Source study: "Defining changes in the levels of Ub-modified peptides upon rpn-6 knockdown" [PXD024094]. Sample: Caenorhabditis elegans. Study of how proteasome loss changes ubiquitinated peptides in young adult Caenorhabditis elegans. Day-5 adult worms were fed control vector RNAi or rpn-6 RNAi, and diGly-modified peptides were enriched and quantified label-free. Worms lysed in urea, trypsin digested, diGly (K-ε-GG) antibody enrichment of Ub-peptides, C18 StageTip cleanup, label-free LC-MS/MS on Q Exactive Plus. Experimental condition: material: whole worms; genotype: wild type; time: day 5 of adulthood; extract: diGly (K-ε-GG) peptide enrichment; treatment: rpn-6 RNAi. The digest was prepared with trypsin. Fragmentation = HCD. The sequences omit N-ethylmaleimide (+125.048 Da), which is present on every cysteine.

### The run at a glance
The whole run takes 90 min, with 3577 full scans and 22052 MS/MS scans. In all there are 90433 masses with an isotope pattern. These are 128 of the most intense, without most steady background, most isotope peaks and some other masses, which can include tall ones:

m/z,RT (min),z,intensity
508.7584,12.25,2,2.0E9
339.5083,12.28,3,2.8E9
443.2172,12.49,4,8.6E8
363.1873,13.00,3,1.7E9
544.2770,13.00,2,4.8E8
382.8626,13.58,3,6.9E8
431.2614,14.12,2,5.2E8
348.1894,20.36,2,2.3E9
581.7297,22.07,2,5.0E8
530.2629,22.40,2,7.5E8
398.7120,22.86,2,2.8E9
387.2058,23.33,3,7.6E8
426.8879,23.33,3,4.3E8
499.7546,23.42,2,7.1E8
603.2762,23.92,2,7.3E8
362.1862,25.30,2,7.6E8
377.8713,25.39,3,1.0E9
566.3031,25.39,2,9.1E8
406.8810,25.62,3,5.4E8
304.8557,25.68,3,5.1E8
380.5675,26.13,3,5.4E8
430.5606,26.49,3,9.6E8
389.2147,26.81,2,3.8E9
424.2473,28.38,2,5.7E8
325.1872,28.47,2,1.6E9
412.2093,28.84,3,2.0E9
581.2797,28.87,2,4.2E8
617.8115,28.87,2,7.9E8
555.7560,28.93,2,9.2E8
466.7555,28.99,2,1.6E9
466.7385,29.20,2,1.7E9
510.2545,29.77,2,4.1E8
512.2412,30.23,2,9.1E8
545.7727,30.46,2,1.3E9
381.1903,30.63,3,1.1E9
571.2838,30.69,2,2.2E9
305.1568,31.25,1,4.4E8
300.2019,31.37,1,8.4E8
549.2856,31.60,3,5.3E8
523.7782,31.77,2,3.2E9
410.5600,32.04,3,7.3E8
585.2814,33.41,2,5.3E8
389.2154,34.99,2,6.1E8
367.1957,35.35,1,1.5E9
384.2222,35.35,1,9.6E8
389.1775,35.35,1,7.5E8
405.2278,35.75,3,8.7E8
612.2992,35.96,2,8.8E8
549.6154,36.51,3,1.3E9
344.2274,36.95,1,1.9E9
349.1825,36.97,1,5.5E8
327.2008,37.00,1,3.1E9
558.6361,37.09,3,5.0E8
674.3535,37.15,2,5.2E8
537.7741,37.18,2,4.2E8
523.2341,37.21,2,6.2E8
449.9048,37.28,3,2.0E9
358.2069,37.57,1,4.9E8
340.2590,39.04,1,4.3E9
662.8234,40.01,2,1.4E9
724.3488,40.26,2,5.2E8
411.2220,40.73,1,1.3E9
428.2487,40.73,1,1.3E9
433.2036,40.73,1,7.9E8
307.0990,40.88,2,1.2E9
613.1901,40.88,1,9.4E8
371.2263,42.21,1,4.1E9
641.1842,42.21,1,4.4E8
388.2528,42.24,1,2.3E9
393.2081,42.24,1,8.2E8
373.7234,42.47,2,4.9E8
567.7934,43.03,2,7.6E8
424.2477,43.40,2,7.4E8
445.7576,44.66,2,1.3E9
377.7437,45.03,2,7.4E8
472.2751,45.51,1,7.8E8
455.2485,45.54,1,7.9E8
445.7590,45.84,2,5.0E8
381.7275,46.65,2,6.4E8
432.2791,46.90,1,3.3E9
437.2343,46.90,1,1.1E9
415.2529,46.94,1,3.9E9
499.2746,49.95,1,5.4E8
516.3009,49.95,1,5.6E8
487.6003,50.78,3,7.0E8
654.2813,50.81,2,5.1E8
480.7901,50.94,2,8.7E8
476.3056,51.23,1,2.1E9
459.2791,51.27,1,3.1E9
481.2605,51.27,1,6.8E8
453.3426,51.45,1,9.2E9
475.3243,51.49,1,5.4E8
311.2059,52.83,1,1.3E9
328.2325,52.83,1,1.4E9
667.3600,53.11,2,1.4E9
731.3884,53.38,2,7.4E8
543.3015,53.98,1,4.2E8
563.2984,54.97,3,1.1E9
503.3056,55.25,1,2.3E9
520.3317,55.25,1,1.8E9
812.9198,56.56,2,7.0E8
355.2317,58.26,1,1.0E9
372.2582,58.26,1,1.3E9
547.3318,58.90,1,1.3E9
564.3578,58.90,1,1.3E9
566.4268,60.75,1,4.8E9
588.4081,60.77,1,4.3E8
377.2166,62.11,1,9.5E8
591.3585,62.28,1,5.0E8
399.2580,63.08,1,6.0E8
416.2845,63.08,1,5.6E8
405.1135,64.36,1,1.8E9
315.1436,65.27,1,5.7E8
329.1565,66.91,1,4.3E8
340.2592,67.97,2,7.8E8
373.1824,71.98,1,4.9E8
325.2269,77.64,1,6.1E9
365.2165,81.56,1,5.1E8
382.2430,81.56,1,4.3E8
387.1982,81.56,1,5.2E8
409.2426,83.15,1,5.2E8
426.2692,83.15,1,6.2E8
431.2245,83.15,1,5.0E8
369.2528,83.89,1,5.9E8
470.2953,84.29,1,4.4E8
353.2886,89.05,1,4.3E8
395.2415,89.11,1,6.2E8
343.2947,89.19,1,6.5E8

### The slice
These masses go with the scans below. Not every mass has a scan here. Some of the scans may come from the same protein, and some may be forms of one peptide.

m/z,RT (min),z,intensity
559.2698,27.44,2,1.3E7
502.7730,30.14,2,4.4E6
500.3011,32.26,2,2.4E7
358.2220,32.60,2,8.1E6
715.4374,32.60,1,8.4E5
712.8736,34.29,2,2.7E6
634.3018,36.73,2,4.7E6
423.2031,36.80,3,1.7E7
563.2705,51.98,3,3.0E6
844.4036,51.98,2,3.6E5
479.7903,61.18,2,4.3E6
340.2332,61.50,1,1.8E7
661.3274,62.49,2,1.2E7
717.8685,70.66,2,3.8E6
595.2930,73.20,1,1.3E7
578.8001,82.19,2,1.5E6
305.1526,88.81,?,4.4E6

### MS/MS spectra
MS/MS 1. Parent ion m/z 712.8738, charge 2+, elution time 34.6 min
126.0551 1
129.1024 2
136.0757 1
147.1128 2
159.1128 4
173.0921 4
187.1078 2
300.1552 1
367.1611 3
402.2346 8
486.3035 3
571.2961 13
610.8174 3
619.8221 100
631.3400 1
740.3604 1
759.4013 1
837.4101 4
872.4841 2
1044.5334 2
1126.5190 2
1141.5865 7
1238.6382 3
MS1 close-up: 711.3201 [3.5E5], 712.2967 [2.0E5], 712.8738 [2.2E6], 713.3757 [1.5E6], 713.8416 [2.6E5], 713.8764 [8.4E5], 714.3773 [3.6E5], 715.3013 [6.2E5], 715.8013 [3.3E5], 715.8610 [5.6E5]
Sequence: SVPPGDIQTQPGTK (confidence 99%)
Identified fragments: 619.8221 -> y12²⁺ | 571.2961 -> y11²⁺ | 402.2346 -> y4 | 1141.5865 -> y11 | 159.1128 -> a2 | 610.8174 -> y12-H2O²⁺ | 367.1611 -> PPGD internal | 1238.6382 -> y12 | 129.1024 -> y1-H2O | 187.1078 -> b2 | 147.1128 -> y1 | 872.4841 -> y8 | 1044.5334 -> y10 | 631.3400 -> y6 | 759.4013 -> y7

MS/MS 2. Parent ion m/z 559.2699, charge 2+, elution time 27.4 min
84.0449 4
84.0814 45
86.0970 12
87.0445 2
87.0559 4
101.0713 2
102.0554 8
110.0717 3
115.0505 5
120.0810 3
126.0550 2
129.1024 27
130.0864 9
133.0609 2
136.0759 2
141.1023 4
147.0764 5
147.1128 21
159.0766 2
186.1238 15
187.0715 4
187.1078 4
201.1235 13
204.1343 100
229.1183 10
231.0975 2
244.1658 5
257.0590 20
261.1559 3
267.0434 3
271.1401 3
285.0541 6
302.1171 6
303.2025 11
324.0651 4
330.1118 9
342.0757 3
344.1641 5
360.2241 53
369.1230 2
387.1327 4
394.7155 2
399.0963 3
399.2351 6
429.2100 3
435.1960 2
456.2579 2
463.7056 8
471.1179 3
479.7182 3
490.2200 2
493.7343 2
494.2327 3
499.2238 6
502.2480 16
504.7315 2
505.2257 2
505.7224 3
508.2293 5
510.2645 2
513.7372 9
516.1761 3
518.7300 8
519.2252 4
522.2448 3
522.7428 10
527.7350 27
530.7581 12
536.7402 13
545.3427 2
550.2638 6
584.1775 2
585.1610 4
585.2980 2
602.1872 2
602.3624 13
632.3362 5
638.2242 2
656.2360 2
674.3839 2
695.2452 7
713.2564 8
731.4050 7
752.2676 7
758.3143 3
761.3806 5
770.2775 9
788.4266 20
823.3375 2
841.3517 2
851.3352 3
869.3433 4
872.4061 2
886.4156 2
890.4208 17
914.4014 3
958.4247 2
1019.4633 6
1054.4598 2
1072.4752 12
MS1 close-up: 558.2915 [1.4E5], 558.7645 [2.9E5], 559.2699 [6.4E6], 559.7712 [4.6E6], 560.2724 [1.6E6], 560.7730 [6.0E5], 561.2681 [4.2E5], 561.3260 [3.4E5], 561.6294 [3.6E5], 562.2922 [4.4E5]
Sequence: CTGEK(gg)GVGK (confidence 99%)
Identified fragments: 204.1343 -> y2 | 360.2241 -> y4 | 84.0814 -> imm. K-NH3 | 129.1024 -> y1-H2O | 147.1128 -> y1 | 788.4266 -> y7 | 186.1238 -> y2-H2O | 602.3624 -> y5 | 303.2025 -> y3 | 330.1118 -> b2 | 130.0864 -> y1-NH3 | 102.0554 -> imm. E | 731.4050 -> y6 | 550.2638 -> parent-H2O²⁺ | 302.1171 -> a2 | 399.2351 -> K(gg)GV internal | 187.1078 -> y2-NH3 | 84.0449 -> imm. E-H2O | 387.1327 -> b3 | 516.1761 -> b4 | 758.3143 -> b5 | 429.2100 -> GEK(gg) internal | 914.4014 -> b7 | 394.7155 -> y7²⁺ | 369.1230 -> b3-H2O | 456.2579 -> K(gg)GVG internal

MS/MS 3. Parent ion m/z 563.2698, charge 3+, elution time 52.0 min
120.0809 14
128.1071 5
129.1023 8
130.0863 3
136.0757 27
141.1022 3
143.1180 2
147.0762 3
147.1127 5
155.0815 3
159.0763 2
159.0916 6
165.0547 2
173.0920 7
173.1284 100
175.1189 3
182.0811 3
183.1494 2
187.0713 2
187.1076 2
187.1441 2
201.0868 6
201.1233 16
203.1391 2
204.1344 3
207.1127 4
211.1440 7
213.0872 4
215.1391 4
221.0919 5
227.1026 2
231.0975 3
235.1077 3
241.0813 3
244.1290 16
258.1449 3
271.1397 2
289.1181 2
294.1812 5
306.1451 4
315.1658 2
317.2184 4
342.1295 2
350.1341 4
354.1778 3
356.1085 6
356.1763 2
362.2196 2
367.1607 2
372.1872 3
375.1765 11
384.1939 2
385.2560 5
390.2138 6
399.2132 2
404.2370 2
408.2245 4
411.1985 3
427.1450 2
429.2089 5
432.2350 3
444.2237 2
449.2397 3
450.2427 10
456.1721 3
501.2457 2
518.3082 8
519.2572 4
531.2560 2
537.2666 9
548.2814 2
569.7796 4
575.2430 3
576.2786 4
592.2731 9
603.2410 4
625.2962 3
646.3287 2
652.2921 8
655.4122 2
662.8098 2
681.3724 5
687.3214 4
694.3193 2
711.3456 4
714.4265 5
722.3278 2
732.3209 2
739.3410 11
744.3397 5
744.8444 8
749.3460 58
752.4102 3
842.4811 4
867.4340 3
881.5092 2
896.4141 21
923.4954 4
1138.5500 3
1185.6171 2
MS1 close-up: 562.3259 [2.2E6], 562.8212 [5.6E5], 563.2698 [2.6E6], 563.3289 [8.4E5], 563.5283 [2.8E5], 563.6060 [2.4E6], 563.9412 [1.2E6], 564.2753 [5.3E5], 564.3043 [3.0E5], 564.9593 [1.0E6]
Sequence: SIYGEK(gg)FPDENFK (confidence 99%)
Identified fragments: 173.1284 -> a2 | 749.3460 -> y6 | 136.0757 -> imm. Y | 896.4141 -> y7 | 201.1233 -> b2 | 120.0809 -> imm. F | 375.1765 -> y6²⁺ | 537.2666 -> y4 | 592.2731 -> YGEK(gg) internal | 652.2921 -> y5 | 129.1023 -> y1-H2O | 744.8444 -> y11²⁺ iso1 | 390.2138 -> y3-H2O | 429.2089 -> GEK(gg) internal | 744.3397 -> y11²⁺ | 147.1127 -> y1 | 294.1812 -> y2 | 221.0919 -> YG internal | 408.2245 -> y3 | 569.7796 -> y8²⁺ | 519.2572 -> y4-H2O | 350.1341 -> YGE internal | 576.2786 -> GEK(gg)F internal | 213.0872 -> PD internal | 603.2410 -> PDENF internal | 1138.5500 -> y8 | 456.1721 -> PDEN internal | 372.1872 -> EK(gg) internal | 130.0863 -> y1-NH3 | 625.2962 -> y9-H2O²⁺ | 354.1778 -> EK(gg)-H2O internal | 411.1985 -> GEK(gg)-H2O internal | 732.3209 -> y6-NH3 | 662.8098 -> y10²⁺ | 187.0713 -> GE internal | 342.1295 -> PDE internal | 159.0763 -> GE-CO internal

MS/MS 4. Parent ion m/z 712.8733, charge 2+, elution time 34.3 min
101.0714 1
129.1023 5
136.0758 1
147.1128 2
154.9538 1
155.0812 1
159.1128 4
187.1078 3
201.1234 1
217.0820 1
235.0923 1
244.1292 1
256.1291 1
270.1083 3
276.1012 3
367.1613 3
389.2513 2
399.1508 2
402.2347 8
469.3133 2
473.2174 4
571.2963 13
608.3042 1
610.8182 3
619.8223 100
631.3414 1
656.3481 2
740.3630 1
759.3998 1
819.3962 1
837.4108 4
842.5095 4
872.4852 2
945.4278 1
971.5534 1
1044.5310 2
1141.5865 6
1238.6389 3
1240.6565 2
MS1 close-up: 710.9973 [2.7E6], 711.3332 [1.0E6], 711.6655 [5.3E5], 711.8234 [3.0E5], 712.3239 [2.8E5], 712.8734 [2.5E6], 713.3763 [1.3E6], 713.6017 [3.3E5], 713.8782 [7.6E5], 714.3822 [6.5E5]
The same precursor as scan 1 and at about the same time. The peaks in common include scan 1's y6, y7, y8, y10, y11, y11²⁺, y12 and y12²⁺.
Sequence: SVPPGDIQTQPGTK (confidence 99%)
Identified fragments: 619.8223 -> y12²⁺ | 571.2963 -> y11²⁺ | 402.2347 -> y4 | 1141.5865 -> y11 | 129.1023 -> y1-H2O | 159.1128 -> a2 | 610.8182 -> y12-H2O²⁺ | 367.1613 -> PPGD internal | 187.1078 -> b2 | 270.1083 -> PGD internal | 1238.6389 -> y12 | 147.1128 -> y1 | 1044.5310 -> y10 | 872.4852 -> y8 | 759.3998 -> y7 | 155.0812 -> PG internal | 256.1291 -> PGT internal | 631.3414 -> y6 | 101.0714 -> imm. Q | 608.3042 -> PPGDIQ internal

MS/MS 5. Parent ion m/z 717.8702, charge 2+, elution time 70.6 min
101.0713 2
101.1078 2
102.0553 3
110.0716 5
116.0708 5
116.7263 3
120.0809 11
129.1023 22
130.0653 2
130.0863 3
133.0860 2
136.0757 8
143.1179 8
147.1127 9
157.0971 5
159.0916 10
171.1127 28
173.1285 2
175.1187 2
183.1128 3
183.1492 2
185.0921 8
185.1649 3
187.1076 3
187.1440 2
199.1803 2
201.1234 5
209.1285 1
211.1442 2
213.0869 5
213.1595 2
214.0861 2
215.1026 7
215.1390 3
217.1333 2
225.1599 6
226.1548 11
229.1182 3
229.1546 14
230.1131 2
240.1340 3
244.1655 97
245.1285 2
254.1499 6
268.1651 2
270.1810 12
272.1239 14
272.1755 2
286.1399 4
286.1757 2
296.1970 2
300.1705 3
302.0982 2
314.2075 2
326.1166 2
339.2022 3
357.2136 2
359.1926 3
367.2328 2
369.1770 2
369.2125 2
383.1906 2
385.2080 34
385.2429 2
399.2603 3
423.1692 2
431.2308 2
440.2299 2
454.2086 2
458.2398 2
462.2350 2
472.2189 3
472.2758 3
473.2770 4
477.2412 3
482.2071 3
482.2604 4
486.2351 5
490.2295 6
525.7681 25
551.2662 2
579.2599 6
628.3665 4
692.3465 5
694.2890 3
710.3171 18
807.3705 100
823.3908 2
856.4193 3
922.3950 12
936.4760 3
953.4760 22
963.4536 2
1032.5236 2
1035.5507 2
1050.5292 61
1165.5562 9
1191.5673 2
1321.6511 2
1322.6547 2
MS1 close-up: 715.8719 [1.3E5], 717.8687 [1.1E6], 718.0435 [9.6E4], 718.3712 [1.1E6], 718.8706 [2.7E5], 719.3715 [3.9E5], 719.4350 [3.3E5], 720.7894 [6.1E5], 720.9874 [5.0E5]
Sequence: LGVDPPCGVLDPK (confidence 99%)
Identified fragments: 807.3705 -> b7 | 244.1655 -> y2 | 1050.5292 -> y9 | 385.2080 -> b4 | 171.1127 -> b2 | 525.7681 -> y9²⁺ | 129.1023 -> y1-H2O | 953.4760 -> y8 | 710.3171 -> PCGVLD internal | 272.1239 -> GVD internal | 270.1810 -> b3 | 226.1548 -> y2-H2O | 147.1127 -> y1 | 1165.5562 -> y10 | 143.1179 -> a2 | 185.0921 -> DP-CO internal | 215.1026 -> VD internal | 579.2599 -> PPCGV internal | 692.3465 -> PPCGVL internal | 157.0971 -> GV internal | 201.1234 -> LD-CO internal | 213.0869 -> DP internal | 628.3665 -> y6 | 482.2604 -> b5 | 856.4193 -> y7 | 477.2412 -> y8²⁺ | 359.1926 -> y3 | 482.2071 -> PCGV internal | 472.2758 -> y4 | 185.1649 -> VL-CO internal | 229.1182 -> LD internal | 130.0863 -> y1-NH3 | 187.1076 -> VD-CO internal | 1191.5673 -> b11 | 1032.5236 -> y9-H2O | 423.1692 -> PPC internal | 1322.6547 -> y12 iso1 | 326.1166 -> PC internal | 357.2136 -> a4 | 1321.6511 -> y12 | 101.1078 -> imm. K | 213.1595 -> VL internal | 963.4536 -> b9 | 369.1770 -> GVDP internal

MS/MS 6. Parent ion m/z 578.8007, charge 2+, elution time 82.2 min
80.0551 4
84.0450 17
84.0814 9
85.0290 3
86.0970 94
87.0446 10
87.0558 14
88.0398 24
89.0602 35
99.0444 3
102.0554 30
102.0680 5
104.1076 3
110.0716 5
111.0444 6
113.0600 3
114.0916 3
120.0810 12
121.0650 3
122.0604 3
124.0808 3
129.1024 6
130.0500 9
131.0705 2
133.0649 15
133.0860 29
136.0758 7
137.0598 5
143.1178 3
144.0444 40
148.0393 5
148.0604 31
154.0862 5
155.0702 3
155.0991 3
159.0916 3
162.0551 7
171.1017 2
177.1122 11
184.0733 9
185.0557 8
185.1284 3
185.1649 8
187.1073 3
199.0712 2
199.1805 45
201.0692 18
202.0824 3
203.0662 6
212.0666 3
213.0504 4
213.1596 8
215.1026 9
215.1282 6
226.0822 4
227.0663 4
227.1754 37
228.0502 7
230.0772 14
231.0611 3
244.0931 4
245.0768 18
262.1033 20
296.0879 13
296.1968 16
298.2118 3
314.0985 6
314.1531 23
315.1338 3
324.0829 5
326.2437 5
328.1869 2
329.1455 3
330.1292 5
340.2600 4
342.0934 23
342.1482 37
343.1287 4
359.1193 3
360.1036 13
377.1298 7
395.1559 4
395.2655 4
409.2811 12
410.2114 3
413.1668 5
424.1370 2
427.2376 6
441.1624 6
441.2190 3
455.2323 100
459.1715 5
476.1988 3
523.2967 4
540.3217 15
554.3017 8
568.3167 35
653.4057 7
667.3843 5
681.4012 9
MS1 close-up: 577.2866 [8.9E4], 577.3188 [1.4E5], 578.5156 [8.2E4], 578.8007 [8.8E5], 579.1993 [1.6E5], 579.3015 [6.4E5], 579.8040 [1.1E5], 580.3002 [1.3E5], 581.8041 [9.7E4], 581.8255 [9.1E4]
Sequence: LLCIIVDNE (confidence 99%)
Identified fragments: 455.2323 -> b3 | 86.0970 -> imm. L/I | 199.1805 -> a2 | 227.1754 -> b2 | 568.3167 -> b4 | 148.0604 -> y1 | 102.0554 -> imm. E | 88.0398 -> imm. D | 262.1033 -> y2 | 245.0768 -> y2-NH3 | 84.0450 -> imm. E-H2O | 540.3217 -> a4 | 87.0558 -> imm. N | 360.1036 -> y3-NH3 | 130.0500 -> y1-H2O | 681.4012 -> b5 | 554.3017 -> CIIV internal | 377.1298 -> y3 | 653.4057 -> a5 | 427.2376 -> a3 | 459.1715 -> y4-NH3 | 326.2437 -> IIV internal | 244.0931 -> y2-H2O | 476.1988 -> y4 | 329.1455 -> VDN internal | 359.1193 -> y3-H2O | 328.1869 -> IVD internal

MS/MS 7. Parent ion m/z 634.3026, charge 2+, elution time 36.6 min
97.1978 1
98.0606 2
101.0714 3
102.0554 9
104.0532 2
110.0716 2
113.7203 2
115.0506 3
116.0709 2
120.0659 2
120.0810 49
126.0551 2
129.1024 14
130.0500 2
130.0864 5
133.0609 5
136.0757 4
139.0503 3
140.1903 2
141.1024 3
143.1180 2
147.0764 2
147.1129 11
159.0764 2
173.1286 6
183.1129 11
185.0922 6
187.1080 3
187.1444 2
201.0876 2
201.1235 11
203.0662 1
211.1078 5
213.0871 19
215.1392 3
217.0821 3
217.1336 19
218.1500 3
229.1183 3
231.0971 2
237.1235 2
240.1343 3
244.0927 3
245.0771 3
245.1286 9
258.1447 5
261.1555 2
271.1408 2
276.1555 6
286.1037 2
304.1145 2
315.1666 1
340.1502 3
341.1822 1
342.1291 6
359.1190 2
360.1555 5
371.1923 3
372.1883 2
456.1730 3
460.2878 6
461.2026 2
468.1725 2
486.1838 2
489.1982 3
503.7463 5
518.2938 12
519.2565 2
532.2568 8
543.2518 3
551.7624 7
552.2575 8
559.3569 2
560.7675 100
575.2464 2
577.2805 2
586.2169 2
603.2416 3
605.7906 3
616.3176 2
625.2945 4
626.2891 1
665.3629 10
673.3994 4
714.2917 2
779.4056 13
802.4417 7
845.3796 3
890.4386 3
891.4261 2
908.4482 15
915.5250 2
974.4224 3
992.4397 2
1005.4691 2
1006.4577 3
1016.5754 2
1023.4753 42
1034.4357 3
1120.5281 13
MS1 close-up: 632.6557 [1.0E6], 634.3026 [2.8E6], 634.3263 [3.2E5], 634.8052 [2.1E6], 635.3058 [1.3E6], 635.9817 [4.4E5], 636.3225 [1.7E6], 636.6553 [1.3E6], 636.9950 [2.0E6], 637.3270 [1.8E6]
Sequence: FPDENFK(gg)EK (confidence 99%)
Identified fragments: 560.7675 -> y8²⁺ | 120.0810 -> imm. F | 1023.4753 -> y7 | 217.1336 -> a2 | 213.0871 -> PD internal | 908.4482 -> y6 | 129.1024 -> y1-H2O | 1120.5281 -> y8 | 779.4056 -> y5 | 518.2938 -> y3 | 147.1129 -> y1 | 665.3629 -> y4 | 102.0554 -> imm. E | 245.1286 -> b2 | 552.2575 -> y8-NH3²⁺ | 551.7624 -> y8-H2O²⁺ | 342.1291 -> PDE internal | 276.1555 -> y2 | 185.0922 -> PD-CO internal | 258.1447 -> y2-H2O | 130.0864 -> y1-NH3 | 360.1555 -> b3 | 625.2945 -> parent-H2O²⁺ | 603.2416 -> b5 | 1006.4577 -> y7-NH3 | 217.0821 -> DE-CO internal | 890.4386 -> y6-H2O | 845.3796 -> PDENFK(gg) internal | 489.1982 -> b4 | 245.0771 -> DE internal | 244.0927 -> EN internal | 456.1730 -> PDEN internal | 575.2464 -> a5 | 372.1883 -> K(gg)E internal | 891.4261 -> y6-NH3 | 1005.4691 -> y7-H2O | 586.2169 -> b5-NH3 | 461.2026 -> a4 | 519.2565 -> FK(gg)E internal | 359.1190 -> DEN internal | 992.4397 -> b7

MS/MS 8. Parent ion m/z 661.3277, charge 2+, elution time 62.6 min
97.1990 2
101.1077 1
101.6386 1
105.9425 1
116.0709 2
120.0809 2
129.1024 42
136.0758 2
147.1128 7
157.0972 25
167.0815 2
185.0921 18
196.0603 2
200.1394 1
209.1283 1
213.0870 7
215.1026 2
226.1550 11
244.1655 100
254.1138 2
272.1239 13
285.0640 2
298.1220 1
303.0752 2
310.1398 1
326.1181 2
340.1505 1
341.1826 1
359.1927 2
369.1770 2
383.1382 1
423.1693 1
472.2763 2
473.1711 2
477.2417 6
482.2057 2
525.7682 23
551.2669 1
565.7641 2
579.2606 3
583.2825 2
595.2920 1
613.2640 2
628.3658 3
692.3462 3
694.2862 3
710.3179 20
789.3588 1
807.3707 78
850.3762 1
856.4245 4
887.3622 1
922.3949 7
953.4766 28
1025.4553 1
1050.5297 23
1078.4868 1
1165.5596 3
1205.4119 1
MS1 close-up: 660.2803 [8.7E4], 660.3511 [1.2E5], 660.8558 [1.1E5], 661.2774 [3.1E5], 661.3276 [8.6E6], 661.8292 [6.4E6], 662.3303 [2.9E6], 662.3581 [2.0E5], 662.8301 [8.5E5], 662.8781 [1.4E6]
Relative to scan 5, the neutral mass is about 113.08 Da lighter. The peaks in common include scan 5's y4, y6, y7, y8, y8²⁺, y9, y9²⁺ and y10. Moved by the same mass: that scan's b3 to 157.0972 (b2 here), b4 to 272.1239 (b3 here), b5 to 369.1770 (b4 here), b7 to 694.2862 (b6 here), b9 to 850.3762 (b8 here).
Sequence: GVDPPCGVLDPK (confidence 99%)
Identified fragments: 244.1655 -> y2 | 129.1024 -> a2 | 953.4766 -> y8 | 157.0972 -> b2 | 1050.5297 -> y9 | 525.7682 -> y9²⁺ | 710.3179 -> PCGVLD internal | 185.0921 -> DP-CO internal | 272.1239 -> b3 | 226.1550 -> y2-H2O | 213.0870 -> DP internal | 147.1128 -> y1 | 477.2417 -> y8²⁺ | 856.4245 -> y7 | 1165.5596 -> y10 | 628.3658 -> y6 | 579.2606 -> PPCGV internal | 694.2862 -> b6 | 692.3462 -> PPCGVL internal | 215.1026 -> VD internal | 482.2057 -> PCGV internal | 369.1770 -> b4 | 359.1927 -> y3 | 472.2763 -> y4 | 326.1181 -> PC internal | 583.2825 -> y10²⁺ | 254.1138 -> b3-H2O | 1078.4868 -> b10 | 101.1077 -> imm. K | 595.2920 -> PCGVL internal | 850.3762 -> b8 | 310.1398 -> DPP internal | 341.1826 -> y3-H2O | 383.1382 -> PCG internal | 423.1693 -> PPC internal | 298.1220 -> PC-CO internal

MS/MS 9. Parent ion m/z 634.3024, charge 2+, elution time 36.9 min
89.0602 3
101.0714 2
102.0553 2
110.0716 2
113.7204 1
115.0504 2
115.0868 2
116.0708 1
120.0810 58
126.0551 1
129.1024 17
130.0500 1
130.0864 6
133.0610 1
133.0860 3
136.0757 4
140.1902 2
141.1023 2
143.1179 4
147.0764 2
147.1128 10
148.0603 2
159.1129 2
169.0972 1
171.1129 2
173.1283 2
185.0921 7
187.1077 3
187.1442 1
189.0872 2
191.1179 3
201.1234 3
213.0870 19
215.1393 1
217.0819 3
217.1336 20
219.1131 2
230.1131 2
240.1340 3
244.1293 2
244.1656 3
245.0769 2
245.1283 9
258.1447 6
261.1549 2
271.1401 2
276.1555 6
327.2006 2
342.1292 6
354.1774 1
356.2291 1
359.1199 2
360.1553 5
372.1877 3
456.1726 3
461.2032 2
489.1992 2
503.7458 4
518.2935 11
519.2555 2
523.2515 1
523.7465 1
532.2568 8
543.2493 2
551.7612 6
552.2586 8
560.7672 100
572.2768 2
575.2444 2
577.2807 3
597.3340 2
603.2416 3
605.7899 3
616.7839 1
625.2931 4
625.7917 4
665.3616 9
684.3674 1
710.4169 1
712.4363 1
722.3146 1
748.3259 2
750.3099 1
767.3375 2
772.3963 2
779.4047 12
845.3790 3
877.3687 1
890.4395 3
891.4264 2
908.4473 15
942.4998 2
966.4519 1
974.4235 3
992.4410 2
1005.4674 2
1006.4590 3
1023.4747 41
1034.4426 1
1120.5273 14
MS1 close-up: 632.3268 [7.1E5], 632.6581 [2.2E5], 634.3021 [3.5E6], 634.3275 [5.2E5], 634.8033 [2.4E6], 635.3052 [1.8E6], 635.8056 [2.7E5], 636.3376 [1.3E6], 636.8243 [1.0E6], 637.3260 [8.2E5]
The same precursor as scan 7 and at about the same time. The peaks in common include that scan's y2, y3, y4, y5, y6, y7, y8 and y8²⁺.
Sequence: FPDENFK(gg)EK (confidence 99%)
Identified fragments: 560.7672 -> y8²⁺ | 120.0810 -> imm. F | 1023.4747 -> y7 | 217.1336 -> a2 | 213.0870 -> PD internal | 129.1024 -> y1-H2O | 908.4473 -> y6 | 1120.5273 -> y8 | 779.4047 -> y5 | 518.2935 -> y3 | 147.1128 -> y1 | 665.3616 -> y4 | 245.1283 -> b2 | 552.2586 -> y8-NH3²⁺ | 185.0921 -> PD-CO internal | 342.1292 -> PDE internal | 276.1555 -> y2 | 258.1447 -> y2-H2O | 551.7612 -> y8-H2O²⁺ | 130.0864 -> y1-NH3 | 360.1553 -> b3 | 625.7917 -> parent-NH3²⁺ | 625.2931 -> parent-H2O²⁺ | 845.3790 -> PDENFK(gg) internal | 456.1726 -> PDEN internal | 217.0819 -> DE-CO internal | 603.2416 -> b5 | 890.4395 -> y6-H2O | 372.1877 -> K(gg)E internal | 102.0553 -> imm. E | 245.0769 -> DE internal | 1005.4674 -> y7-H2O | 489.1992 -> b4 | 359.1199 -> DEN internal | 519.2555 -> FK(gg)E internal | 461.2032 -> a4 | 891.4264 -> y6-NH3 | 575.2444 -> a5 | 992.4410 -> b7 | 750.3099 -> b6 | 354.1774 -> K(gg)E-H2O internal | 722.3146 -> a6

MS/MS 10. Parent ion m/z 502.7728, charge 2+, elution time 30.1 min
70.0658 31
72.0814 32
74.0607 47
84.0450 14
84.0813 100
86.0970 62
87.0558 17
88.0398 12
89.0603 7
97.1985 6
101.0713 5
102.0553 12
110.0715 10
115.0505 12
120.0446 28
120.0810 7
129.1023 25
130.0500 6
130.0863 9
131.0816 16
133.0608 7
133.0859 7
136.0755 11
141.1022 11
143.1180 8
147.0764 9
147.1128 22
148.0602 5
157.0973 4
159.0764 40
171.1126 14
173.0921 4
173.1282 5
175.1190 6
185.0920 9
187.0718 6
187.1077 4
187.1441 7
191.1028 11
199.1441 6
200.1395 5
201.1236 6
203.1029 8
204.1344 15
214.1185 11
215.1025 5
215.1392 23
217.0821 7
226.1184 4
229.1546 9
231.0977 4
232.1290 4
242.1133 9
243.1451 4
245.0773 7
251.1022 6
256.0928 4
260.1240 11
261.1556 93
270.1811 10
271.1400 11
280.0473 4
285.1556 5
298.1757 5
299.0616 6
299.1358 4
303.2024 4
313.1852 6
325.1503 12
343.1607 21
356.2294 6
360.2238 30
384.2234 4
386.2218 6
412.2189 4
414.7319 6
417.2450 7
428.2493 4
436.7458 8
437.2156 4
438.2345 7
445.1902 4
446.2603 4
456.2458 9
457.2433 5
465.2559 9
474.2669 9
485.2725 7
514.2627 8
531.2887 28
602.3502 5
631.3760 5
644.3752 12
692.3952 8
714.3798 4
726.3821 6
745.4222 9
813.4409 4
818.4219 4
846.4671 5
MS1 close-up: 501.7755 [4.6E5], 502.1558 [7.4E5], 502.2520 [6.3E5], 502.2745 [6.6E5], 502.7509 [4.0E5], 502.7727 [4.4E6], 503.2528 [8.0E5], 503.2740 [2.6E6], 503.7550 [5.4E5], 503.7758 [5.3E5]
Sequence: TGTTIGNVKN (confidence 99%)
Identified fragments: 84.0813 -> imm. K-NH3 | 261.1556 -> y2 | 86.0970 -> imm. L/I | 74.0607 -> a1 | 159.0764 -> b2 | 72.0814 -> imm. V | 360.2238 -> y3 | 531.2887 -> y5 | 343.1607 -> b4-H2O | 87.0558 -> imm. N | 131.0816 -> a2 | 644.3752 -> y6 | 115.0505 -> y1-H2O | 271.1400 -> GNV internal | 260.1240 -> b3 | 474.2669 -> y4 | 456.2458 -> b5-H2O | 745.4222 -> y7 | 242.1133 -> b3-H2O | 436.7458 -> b9²⁺ | 514.2627 -> y5-NH3 | 133.0608 -> y1 | 726.3821 -> b8-H2O | 414.7319 -> y8-H2O²⁺ | 846.4671 -> y8 | 457.2433 -> y4-NH3 | 285.1556 -> IGN internal | 384.2234 -> IGNV internal | 243.1451 -> y2-H2O | 232.1290 -> a3

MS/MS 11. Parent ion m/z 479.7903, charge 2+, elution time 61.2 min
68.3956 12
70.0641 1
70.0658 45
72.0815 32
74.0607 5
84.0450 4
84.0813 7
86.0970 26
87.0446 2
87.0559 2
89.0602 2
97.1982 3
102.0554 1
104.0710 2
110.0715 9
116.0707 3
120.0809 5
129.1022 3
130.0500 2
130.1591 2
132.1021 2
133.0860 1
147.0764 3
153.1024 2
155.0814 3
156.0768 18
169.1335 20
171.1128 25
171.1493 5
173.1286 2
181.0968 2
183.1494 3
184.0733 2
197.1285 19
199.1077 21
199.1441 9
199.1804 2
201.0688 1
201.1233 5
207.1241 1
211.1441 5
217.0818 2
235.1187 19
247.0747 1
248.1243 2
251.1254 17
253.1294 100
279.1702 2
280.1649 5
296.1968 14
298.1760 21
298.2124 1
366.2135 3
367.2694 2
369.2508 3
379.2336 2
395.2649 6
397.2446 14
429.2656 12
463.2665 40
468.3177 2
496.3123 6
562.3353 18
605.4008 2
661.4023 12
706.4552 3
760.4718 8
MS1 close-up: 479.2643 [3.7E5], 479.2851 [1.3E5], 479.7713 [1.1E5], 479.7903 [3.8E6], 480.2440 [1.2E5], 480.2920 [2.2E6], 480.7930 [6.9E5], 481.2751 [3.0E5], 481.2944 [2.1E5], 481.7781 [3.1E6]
Sequence: TPVVVPLPH (confidence 99%)
Identified fragments: 253.1294 -> y2 | 70.0658 -> imm. P | 463.2665 -> y4 | 72.0815 -> imm. V | 86.0970 -> imm. L/I | 171.1128 -> a2 | 199.1077 -> b2 | 298.1760 -> b3 | 169.1335 -> PV-CO internal | 197.1285 -> PV internal | 235.1187 -> y2-H2O | 156.0768 -> y1 | 562.3353 -> y5 | 397.2446 -> b4 | 296.1968 -> PVV internal | 661.4023 -> y6 | 429.2656 -> y8²⁺ | 199.1441 -> VV internal | 110.0715 -> imm. H | 760.4718 -> y7 | 496.3123 -> b5 | 395.2649 -> PVVV internal | 74.0607 -> a1 | 211.1441 -> PL internal | 171.1493 -> VV-CO internal | 280.1649 -> b3-H2O | 369.2508 -> a4 | 183.1494 -> PL-CO internal | 366.2135 -> y3 | 706.4552 -> b7 | 605.4008 -> PVVVPL internal | 468.3177 -> a5 | 181.0968 -> b2-H2O | 379.2336 -> b4-H2O | 298.2124 -> VVV internal

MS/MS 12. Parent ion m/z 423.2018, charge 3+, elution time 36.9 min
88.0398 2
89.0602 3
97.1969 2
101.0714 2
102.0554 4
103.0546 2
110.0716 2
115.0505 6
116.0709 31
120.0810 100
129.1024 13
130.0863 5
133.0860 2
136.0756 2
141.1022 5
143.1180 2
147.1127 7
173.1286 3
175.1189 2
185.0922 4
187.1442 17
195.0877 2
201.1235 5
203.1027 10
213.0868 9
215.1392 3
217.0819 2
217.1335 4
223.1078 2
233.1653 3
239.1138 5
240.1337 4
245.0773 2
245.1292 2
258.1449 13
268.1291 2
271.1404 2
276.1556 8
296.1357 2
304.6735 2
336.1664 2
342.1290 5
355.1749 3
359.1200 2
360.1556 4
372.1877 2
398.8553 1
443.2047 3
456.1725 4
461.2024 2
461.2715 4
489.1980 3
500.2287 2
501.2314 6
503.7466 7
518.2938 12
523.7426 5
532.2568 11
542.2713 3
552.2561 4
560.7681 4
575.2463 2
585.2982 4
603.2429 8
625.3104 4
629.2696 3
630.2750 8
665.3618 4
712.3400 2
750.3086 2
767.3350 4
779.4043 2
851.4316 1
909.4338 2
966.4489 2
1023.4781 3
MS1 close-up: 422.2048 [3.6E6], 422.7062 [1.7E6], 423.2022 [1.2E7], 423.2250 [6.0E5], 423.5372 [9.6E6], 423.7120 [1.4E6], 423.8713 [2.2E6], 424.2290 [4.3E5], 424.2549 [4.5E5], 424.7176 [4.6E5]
The same neutral mass as scan 9, at another charge and at about the same time. The peaks in common include that scan's b6, y1, y2, y3, y4, y5, y7 and y8²⁺.
Sequence: FPDENFK(gg)EK (confidence 99%)
Identified fragments: 120.0810 -> imm. F | 258.1449 -> y2-H2O | 129.1024 -> y1-H2O | 518.2938 -> y3 | 213.0868 -> PD internal | 276.1556 -> y2 | 603.2429 -> b5 | 147.1127 -> y1 | 130.0863 -> y1-NH3 | 342.1290 -> PDE internal | 217.1335 -> a2 | 360.1556 -> b3 | 552.2561 -> y8-NH3²⁺ | 456.1725 -> PDEN internal | 560.7681 -> y8²⁺ | 665.3618 -> y4 | 185.0922 -> PD-CO internal | 102.0554 -> imm. E | 489.1980 -> b4 | 1023.4781 -> y7 | 575.2463 -> a5 | 88.0398 -> imm. D | 245.0773 -> DE internal | 359.1200 -> DEN internal | 372.1877 -> K(gg)E internal | 245.1292 -> b2 | 217.0819 -> DE-CO internal | 750.3086 -> b6 | 779.4043 -> y5 | 461.2024 -> a4

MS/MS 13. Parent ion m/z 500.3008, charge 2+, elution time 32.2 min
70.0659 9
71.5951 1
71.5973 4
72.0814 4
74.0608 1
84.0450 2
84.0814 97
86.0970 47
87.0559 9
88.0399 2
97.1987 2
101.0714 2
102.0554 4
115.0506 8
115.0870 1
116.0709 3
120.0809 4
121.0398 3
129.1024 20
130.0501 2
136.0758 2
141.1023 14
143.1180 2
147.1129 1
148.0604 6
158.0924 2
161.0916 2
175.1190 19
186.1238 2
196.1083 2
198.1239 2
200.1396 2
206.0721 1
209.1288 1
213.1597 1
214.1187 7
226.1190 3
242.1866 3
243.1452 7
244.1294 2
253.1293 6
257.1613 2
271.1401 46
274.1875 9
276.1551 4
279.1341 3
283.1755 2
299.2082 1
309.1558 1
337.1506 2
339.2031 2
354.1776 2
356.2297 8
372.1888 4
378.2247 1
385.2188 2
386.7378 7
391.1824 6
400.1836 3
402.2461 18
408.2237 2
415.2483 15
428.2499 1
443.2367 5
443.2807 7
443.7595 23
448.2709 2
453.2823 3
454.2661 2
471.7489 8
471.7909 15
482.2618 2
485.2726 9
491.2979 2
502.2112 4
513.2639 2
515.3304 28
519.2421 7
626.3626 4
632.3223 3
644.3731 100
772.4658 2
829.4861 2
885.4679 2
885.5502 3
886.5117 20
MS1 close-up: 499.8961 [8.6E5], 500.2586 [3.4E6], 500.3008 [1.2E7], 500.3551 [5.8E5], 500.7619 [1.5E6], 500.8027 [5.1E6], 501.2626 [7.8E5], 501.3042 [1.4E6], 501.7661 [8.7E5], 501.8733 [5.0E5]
Sequence: GIISNLVQR (confidence 55%); else KQVEILNR (confidence 15%)
More than one sequence is compatible with the scan.
Identified fragments, assuming the first: 86.0970 -> imm. L/I | 515.3304 -> y4 | 175.1190 -> y1 | 402.2461 -> y3 | 415.2483 -> y7²⁺ | 471.7909 -> y8²⁺ | 485.2726 -> b5 | 87.0559 -> imm. N | 72.0814 -> imm. V | 829.4861 -> y7 | 101.0714 -> imm. Q | 84.0450 -> imm. Q-NH3 | 491.2979 -> parent-H2O²⁺ | 143.1180 -> a2 | 158.0924 -> y1-NH3 | 385.2188 -> y3-NH3 | 428.2499 -> IISN internal

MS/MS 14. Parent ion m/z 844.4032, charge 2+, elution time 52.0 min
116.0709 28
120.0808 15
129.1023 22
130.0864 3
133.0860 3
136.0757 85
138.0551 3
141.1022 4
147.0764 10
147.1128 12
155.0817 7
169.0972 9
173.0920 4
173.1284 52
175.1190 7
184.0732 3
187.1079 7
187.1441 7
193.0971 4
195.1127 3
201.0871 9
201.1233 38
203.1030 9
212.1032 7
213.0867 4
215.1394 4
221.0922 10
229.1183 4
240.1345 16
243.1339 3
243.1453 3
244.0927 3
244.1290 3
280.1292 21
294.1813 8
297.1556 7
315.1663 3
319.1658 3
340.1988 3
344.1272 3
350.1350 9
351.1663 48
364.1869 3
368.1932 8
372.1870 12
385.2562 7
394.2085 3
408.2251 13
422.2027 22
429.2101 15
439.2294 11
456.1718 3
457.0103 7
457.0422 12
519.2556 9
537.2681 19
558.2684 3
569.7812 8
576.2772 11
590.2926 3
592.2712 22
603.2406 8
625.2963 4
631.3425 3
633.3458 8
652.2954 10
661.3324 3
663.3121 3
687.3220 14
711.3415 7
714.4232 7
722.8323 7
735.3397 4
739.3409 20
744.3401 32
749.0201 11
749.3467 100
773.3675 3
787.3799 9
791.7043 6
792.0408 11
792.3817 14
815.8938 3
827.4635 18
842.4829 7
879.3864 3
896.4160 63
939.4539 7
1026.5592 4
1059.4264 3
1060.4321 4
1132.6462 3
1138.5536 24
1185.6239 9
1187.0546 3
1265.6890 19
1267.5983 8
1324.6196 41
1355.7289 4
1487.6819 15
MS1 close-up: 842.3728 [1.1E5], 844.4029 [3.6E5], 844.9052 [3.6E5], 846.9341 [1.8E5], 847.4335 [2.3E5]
Same neutral mass as scan 3, in a different charge state and at about the same time. Shared peaks include scan 3's y3, y4, y5, y6, y7, y8, y8²⁺ and y11²⁺.
Sequence: SIYGEK(gg)FPDENFK (confidence 99%)
Identified fragments: 749.3467 -> y6 | 136.0757 -> imm. Y | 896.4160 -> y7 | 173.1284 -> a2 | 1324.6196 -> y10 | 201.1233 -> b2 | 744.3401 -> y11²⁺ | 1138.5536 -> y8 | 129.1023 -> y1-H2O | 592.2712 -> YGEK(gg) internal | 537.2681 -> y4 | 120.0808 -> imm. F | 429.2101 -> GEK(gg) internal | 1487.6819 -> y11 | 792.3817 -> b6 | 408.2251 -> y3 | 372.1870 -> EK(gg) internal | 147.1128 -> y1 | 576.2772 -> b9²⁺ | 221.0922 -> YG internal | 652.2954 -> y5 | 519.2556 -> y4-H2O | 350.1350 -> YGE internal | 1267.5983 -> y9 | 603.2406 -> PDENF internal | 294.1813 -> y2 | 569.7812 -> y8²⁺ | 939.4539 -> b7 | 213.0867 -> PD internal | 625.2963 -> y9-H2O²⁺ | 735.3397 -> y11-H2O²⁺ | 193.0971 -> YG-CO internal | 364.1869 -> b3 | 879.3864 -> y7-NH3 | 130.0864 -> y1-NH3 | 244.0927 -> EN internal | 456.1718 -> PDEN internal

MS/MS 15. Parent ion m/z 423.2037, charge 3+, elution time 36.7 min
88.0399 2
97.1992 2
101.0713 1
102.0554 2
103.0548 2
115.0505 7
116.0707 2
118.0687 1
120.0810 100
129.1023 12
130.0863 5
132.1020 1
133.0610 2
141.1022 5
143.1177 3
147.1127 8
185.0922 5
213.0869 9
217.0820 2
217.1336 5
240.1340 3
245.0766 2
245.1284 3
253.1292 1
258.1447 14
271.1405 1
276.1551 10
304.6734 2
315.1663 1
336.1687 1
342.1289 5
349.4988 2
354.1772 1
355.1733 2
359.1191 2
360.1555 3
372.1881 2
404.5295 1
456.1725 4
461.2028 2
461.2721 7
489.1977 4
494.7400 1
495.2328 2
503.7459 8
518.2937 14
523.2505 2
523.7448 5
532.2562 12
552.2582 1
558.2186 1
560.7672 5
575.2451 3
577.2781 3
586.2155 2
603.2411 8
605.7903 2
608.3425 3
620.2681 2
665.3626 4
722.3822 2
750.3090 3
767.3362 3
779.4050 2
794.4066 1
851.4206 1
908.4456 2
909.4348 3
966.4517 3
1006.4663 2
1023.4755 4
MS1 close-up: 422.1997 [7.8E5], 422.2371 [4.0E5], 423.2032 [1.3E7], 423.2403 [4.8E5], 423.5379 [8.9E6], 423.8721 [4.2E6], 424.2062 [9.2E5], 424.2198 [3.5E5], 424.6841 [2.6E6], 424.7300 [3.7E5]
Same neutral mass as scan 9, in a different charge state and at about the same time. Recurring here: that scan's y1, y2, y3, y4, y5, y6, y7 and y8²⁺.
Sequence: FPDENFK(gg)EK (confidence 99%)
Identified fragments: 120.0810 -> imm. F | 518.2937 -> y3 | 258.1447 -> y2-H2O | 129.1023 -> y1-H2O | 276.1551 -> y2 | 213.0869 -> PD internal | 603.2411 -> b5 | 147.1127 -> y1 | 342.1289 -> PDE internal | 560.7672 -> y8²⁺ | 130.0863 -> y1-NH3 | 185.0922 -> PD-CO internal | 217.1336 -> a2 | 456.1725 -> PDEN internal | 665.3626 -> y4 | 489.1977 -> b4 | 1023.4755 -> y7 | 360.1555 -> b3 | 245.1284 -> b2 | 575.2451 -> a5 | 750.3090 -> b6 | 102.0554 -> imm. E | 245.0766 -> DE internal | 779.4050 -> y5 | 217.0820 -> DE-CO internal | 908.4456 -> y6 | 88.0399 -> imm. D | 359.1191 -> DEN internal | 372.1881 -> K(gg)E internal | 461.2028 -> a4 | 586.2155 -> b5-NH3 | 552.2582 -> y8-NH3²⁺ | 354.1772 -> K(gg)E-H2O internal

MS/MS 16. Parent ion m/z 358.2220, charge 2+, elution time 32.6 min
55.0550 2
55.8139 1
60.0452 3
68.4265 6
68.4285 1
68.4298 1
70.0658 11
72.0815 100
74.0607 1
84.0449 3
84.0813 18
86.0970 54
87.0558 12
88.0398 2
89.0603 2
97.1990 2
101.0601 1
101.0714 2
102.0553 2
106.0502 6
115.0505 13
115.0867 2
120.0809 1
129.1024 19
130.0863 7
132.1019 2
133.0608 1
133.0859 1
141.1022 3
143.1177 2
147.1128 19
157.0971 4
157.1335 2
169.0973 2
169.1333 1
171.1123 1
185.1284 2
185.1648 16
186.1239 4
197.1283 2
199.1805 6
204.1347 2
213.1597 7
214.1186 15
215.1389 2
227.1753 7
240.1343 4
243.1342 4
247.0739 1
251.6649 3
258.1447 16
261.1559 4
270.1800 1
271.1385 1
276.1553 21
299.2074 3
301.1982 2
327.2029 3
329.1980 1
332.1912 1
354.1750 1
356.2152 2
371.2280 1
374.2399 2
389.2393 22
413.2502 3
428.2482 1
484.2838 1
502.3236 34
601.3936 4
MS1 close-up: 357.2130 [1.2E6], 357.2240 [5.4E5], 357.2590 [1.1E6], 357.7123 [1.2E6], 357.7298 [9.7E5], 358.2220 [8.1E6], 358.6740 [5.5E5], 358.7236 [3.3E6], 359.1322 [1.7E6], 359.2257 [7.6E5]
Sequence: GGVIIEK (confidence 95%)
Identified fragments: 72.0815 -> imm. V | 86.0970 -> imm. L/I | 502.3236 -> y4 | 389.2393 -> y3 | 276.1553 -> y2 | 147.1128 -> y1 | 129.1024 -> y1-H2O | 84.0813 -> imm. K-NH3 | 258.1447 -> y2-H2O | 185.1648 -> VI-CO internal | 214.1186 -> b3 | 115.0505 -> b2 | 87.0558 -> a2 | 227.1753 -> II internal | 213.1597 -> VI internal | 130.0863 -> y1-NH3 | 199.1805 -> II-CO internal | 157.0971 -> GV internal | 186.1239 -> a3 | 601.3936 -> y5 | 243.1342 -> IE internal | 84.0449 -> imm. E-H2O | 251.6649 -> y4²⁺ | 327.2029 -> b4 | 299.2074 -> a4 | 215.1389 -> IE-CO internal | 102.0553 -> imm. E | 356.2152 -> IIE internal | 301.1982 -> y5²⁺ | 371.2280 -> y3-H2O | 270.1800 -> GVI internal

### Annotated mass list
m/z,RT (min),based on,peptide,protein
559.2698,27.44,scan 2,CTGEK(gg)GVGK,cyn-7
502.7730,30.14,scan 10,TGTTIGNVKN,mdh-1
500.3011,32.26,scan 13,GIISNLVQR (uncertain),-
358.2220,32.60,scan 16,GGVIIEK,mdh-1
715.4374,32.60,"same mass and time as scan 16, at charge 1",GGVIIEK,mdh-1
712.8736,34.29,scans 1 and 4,SVPPGDIQTQPGTK,msp-33 (or a close relative)
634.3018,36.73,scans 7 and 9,FPDENFK(gg)EK,cyn-7 (or a close relative)
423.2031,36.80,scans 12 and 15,FPDENFK(gg)EK,cyn-7 (or a close relative)
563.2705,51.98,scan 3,SIYGEK(gg)FPDENFK,cyn-7 (or a close relative)
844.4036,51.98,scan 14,SIYGEK(gg)FPDENFK,cyn-7 (or a close relative)
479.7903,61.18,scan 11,TPVVVPLPH,PEST proteolytic signal-containing nuclear protein (Q95XH0)
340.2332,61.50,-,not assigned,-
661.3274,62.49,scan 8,GVDPPCGVLDPK,msp-33 (or a close relative)
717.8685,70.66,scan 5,LGVDPPCGVLDPK,msp-33 (or a close relative)
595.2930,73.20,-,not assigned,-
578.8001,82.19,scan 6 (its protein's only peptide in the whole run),LLCIIVDNE,dlat-1 (rests on one peptide)
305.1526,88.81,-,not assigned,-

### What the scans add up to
- Scans 1, 4, 5 and 8: 3 peptides of Major sperm protein 33 (msp-33, P53019). These scans cover residues 4-17 and 54-66 of its 127 residues. Each could also come from a close relative.
- Scans 2, 3, 7, 9, 12, 14 and 15: 3 peptides of Peptidyl-prolyl cis-trans isomerase 7 (cyn-7, P52015). These scans cover residues 40-48 and 84-98 of its 171 residues. 2 of the peptides could also come from a close relative.
- Scans 10 and 16: 2 peptides of Malate dehydrogenase, cytoplasmic (mdh-1, Q9UAV5). These scans cover residues 172-181 and 232-238 of its 336 residues.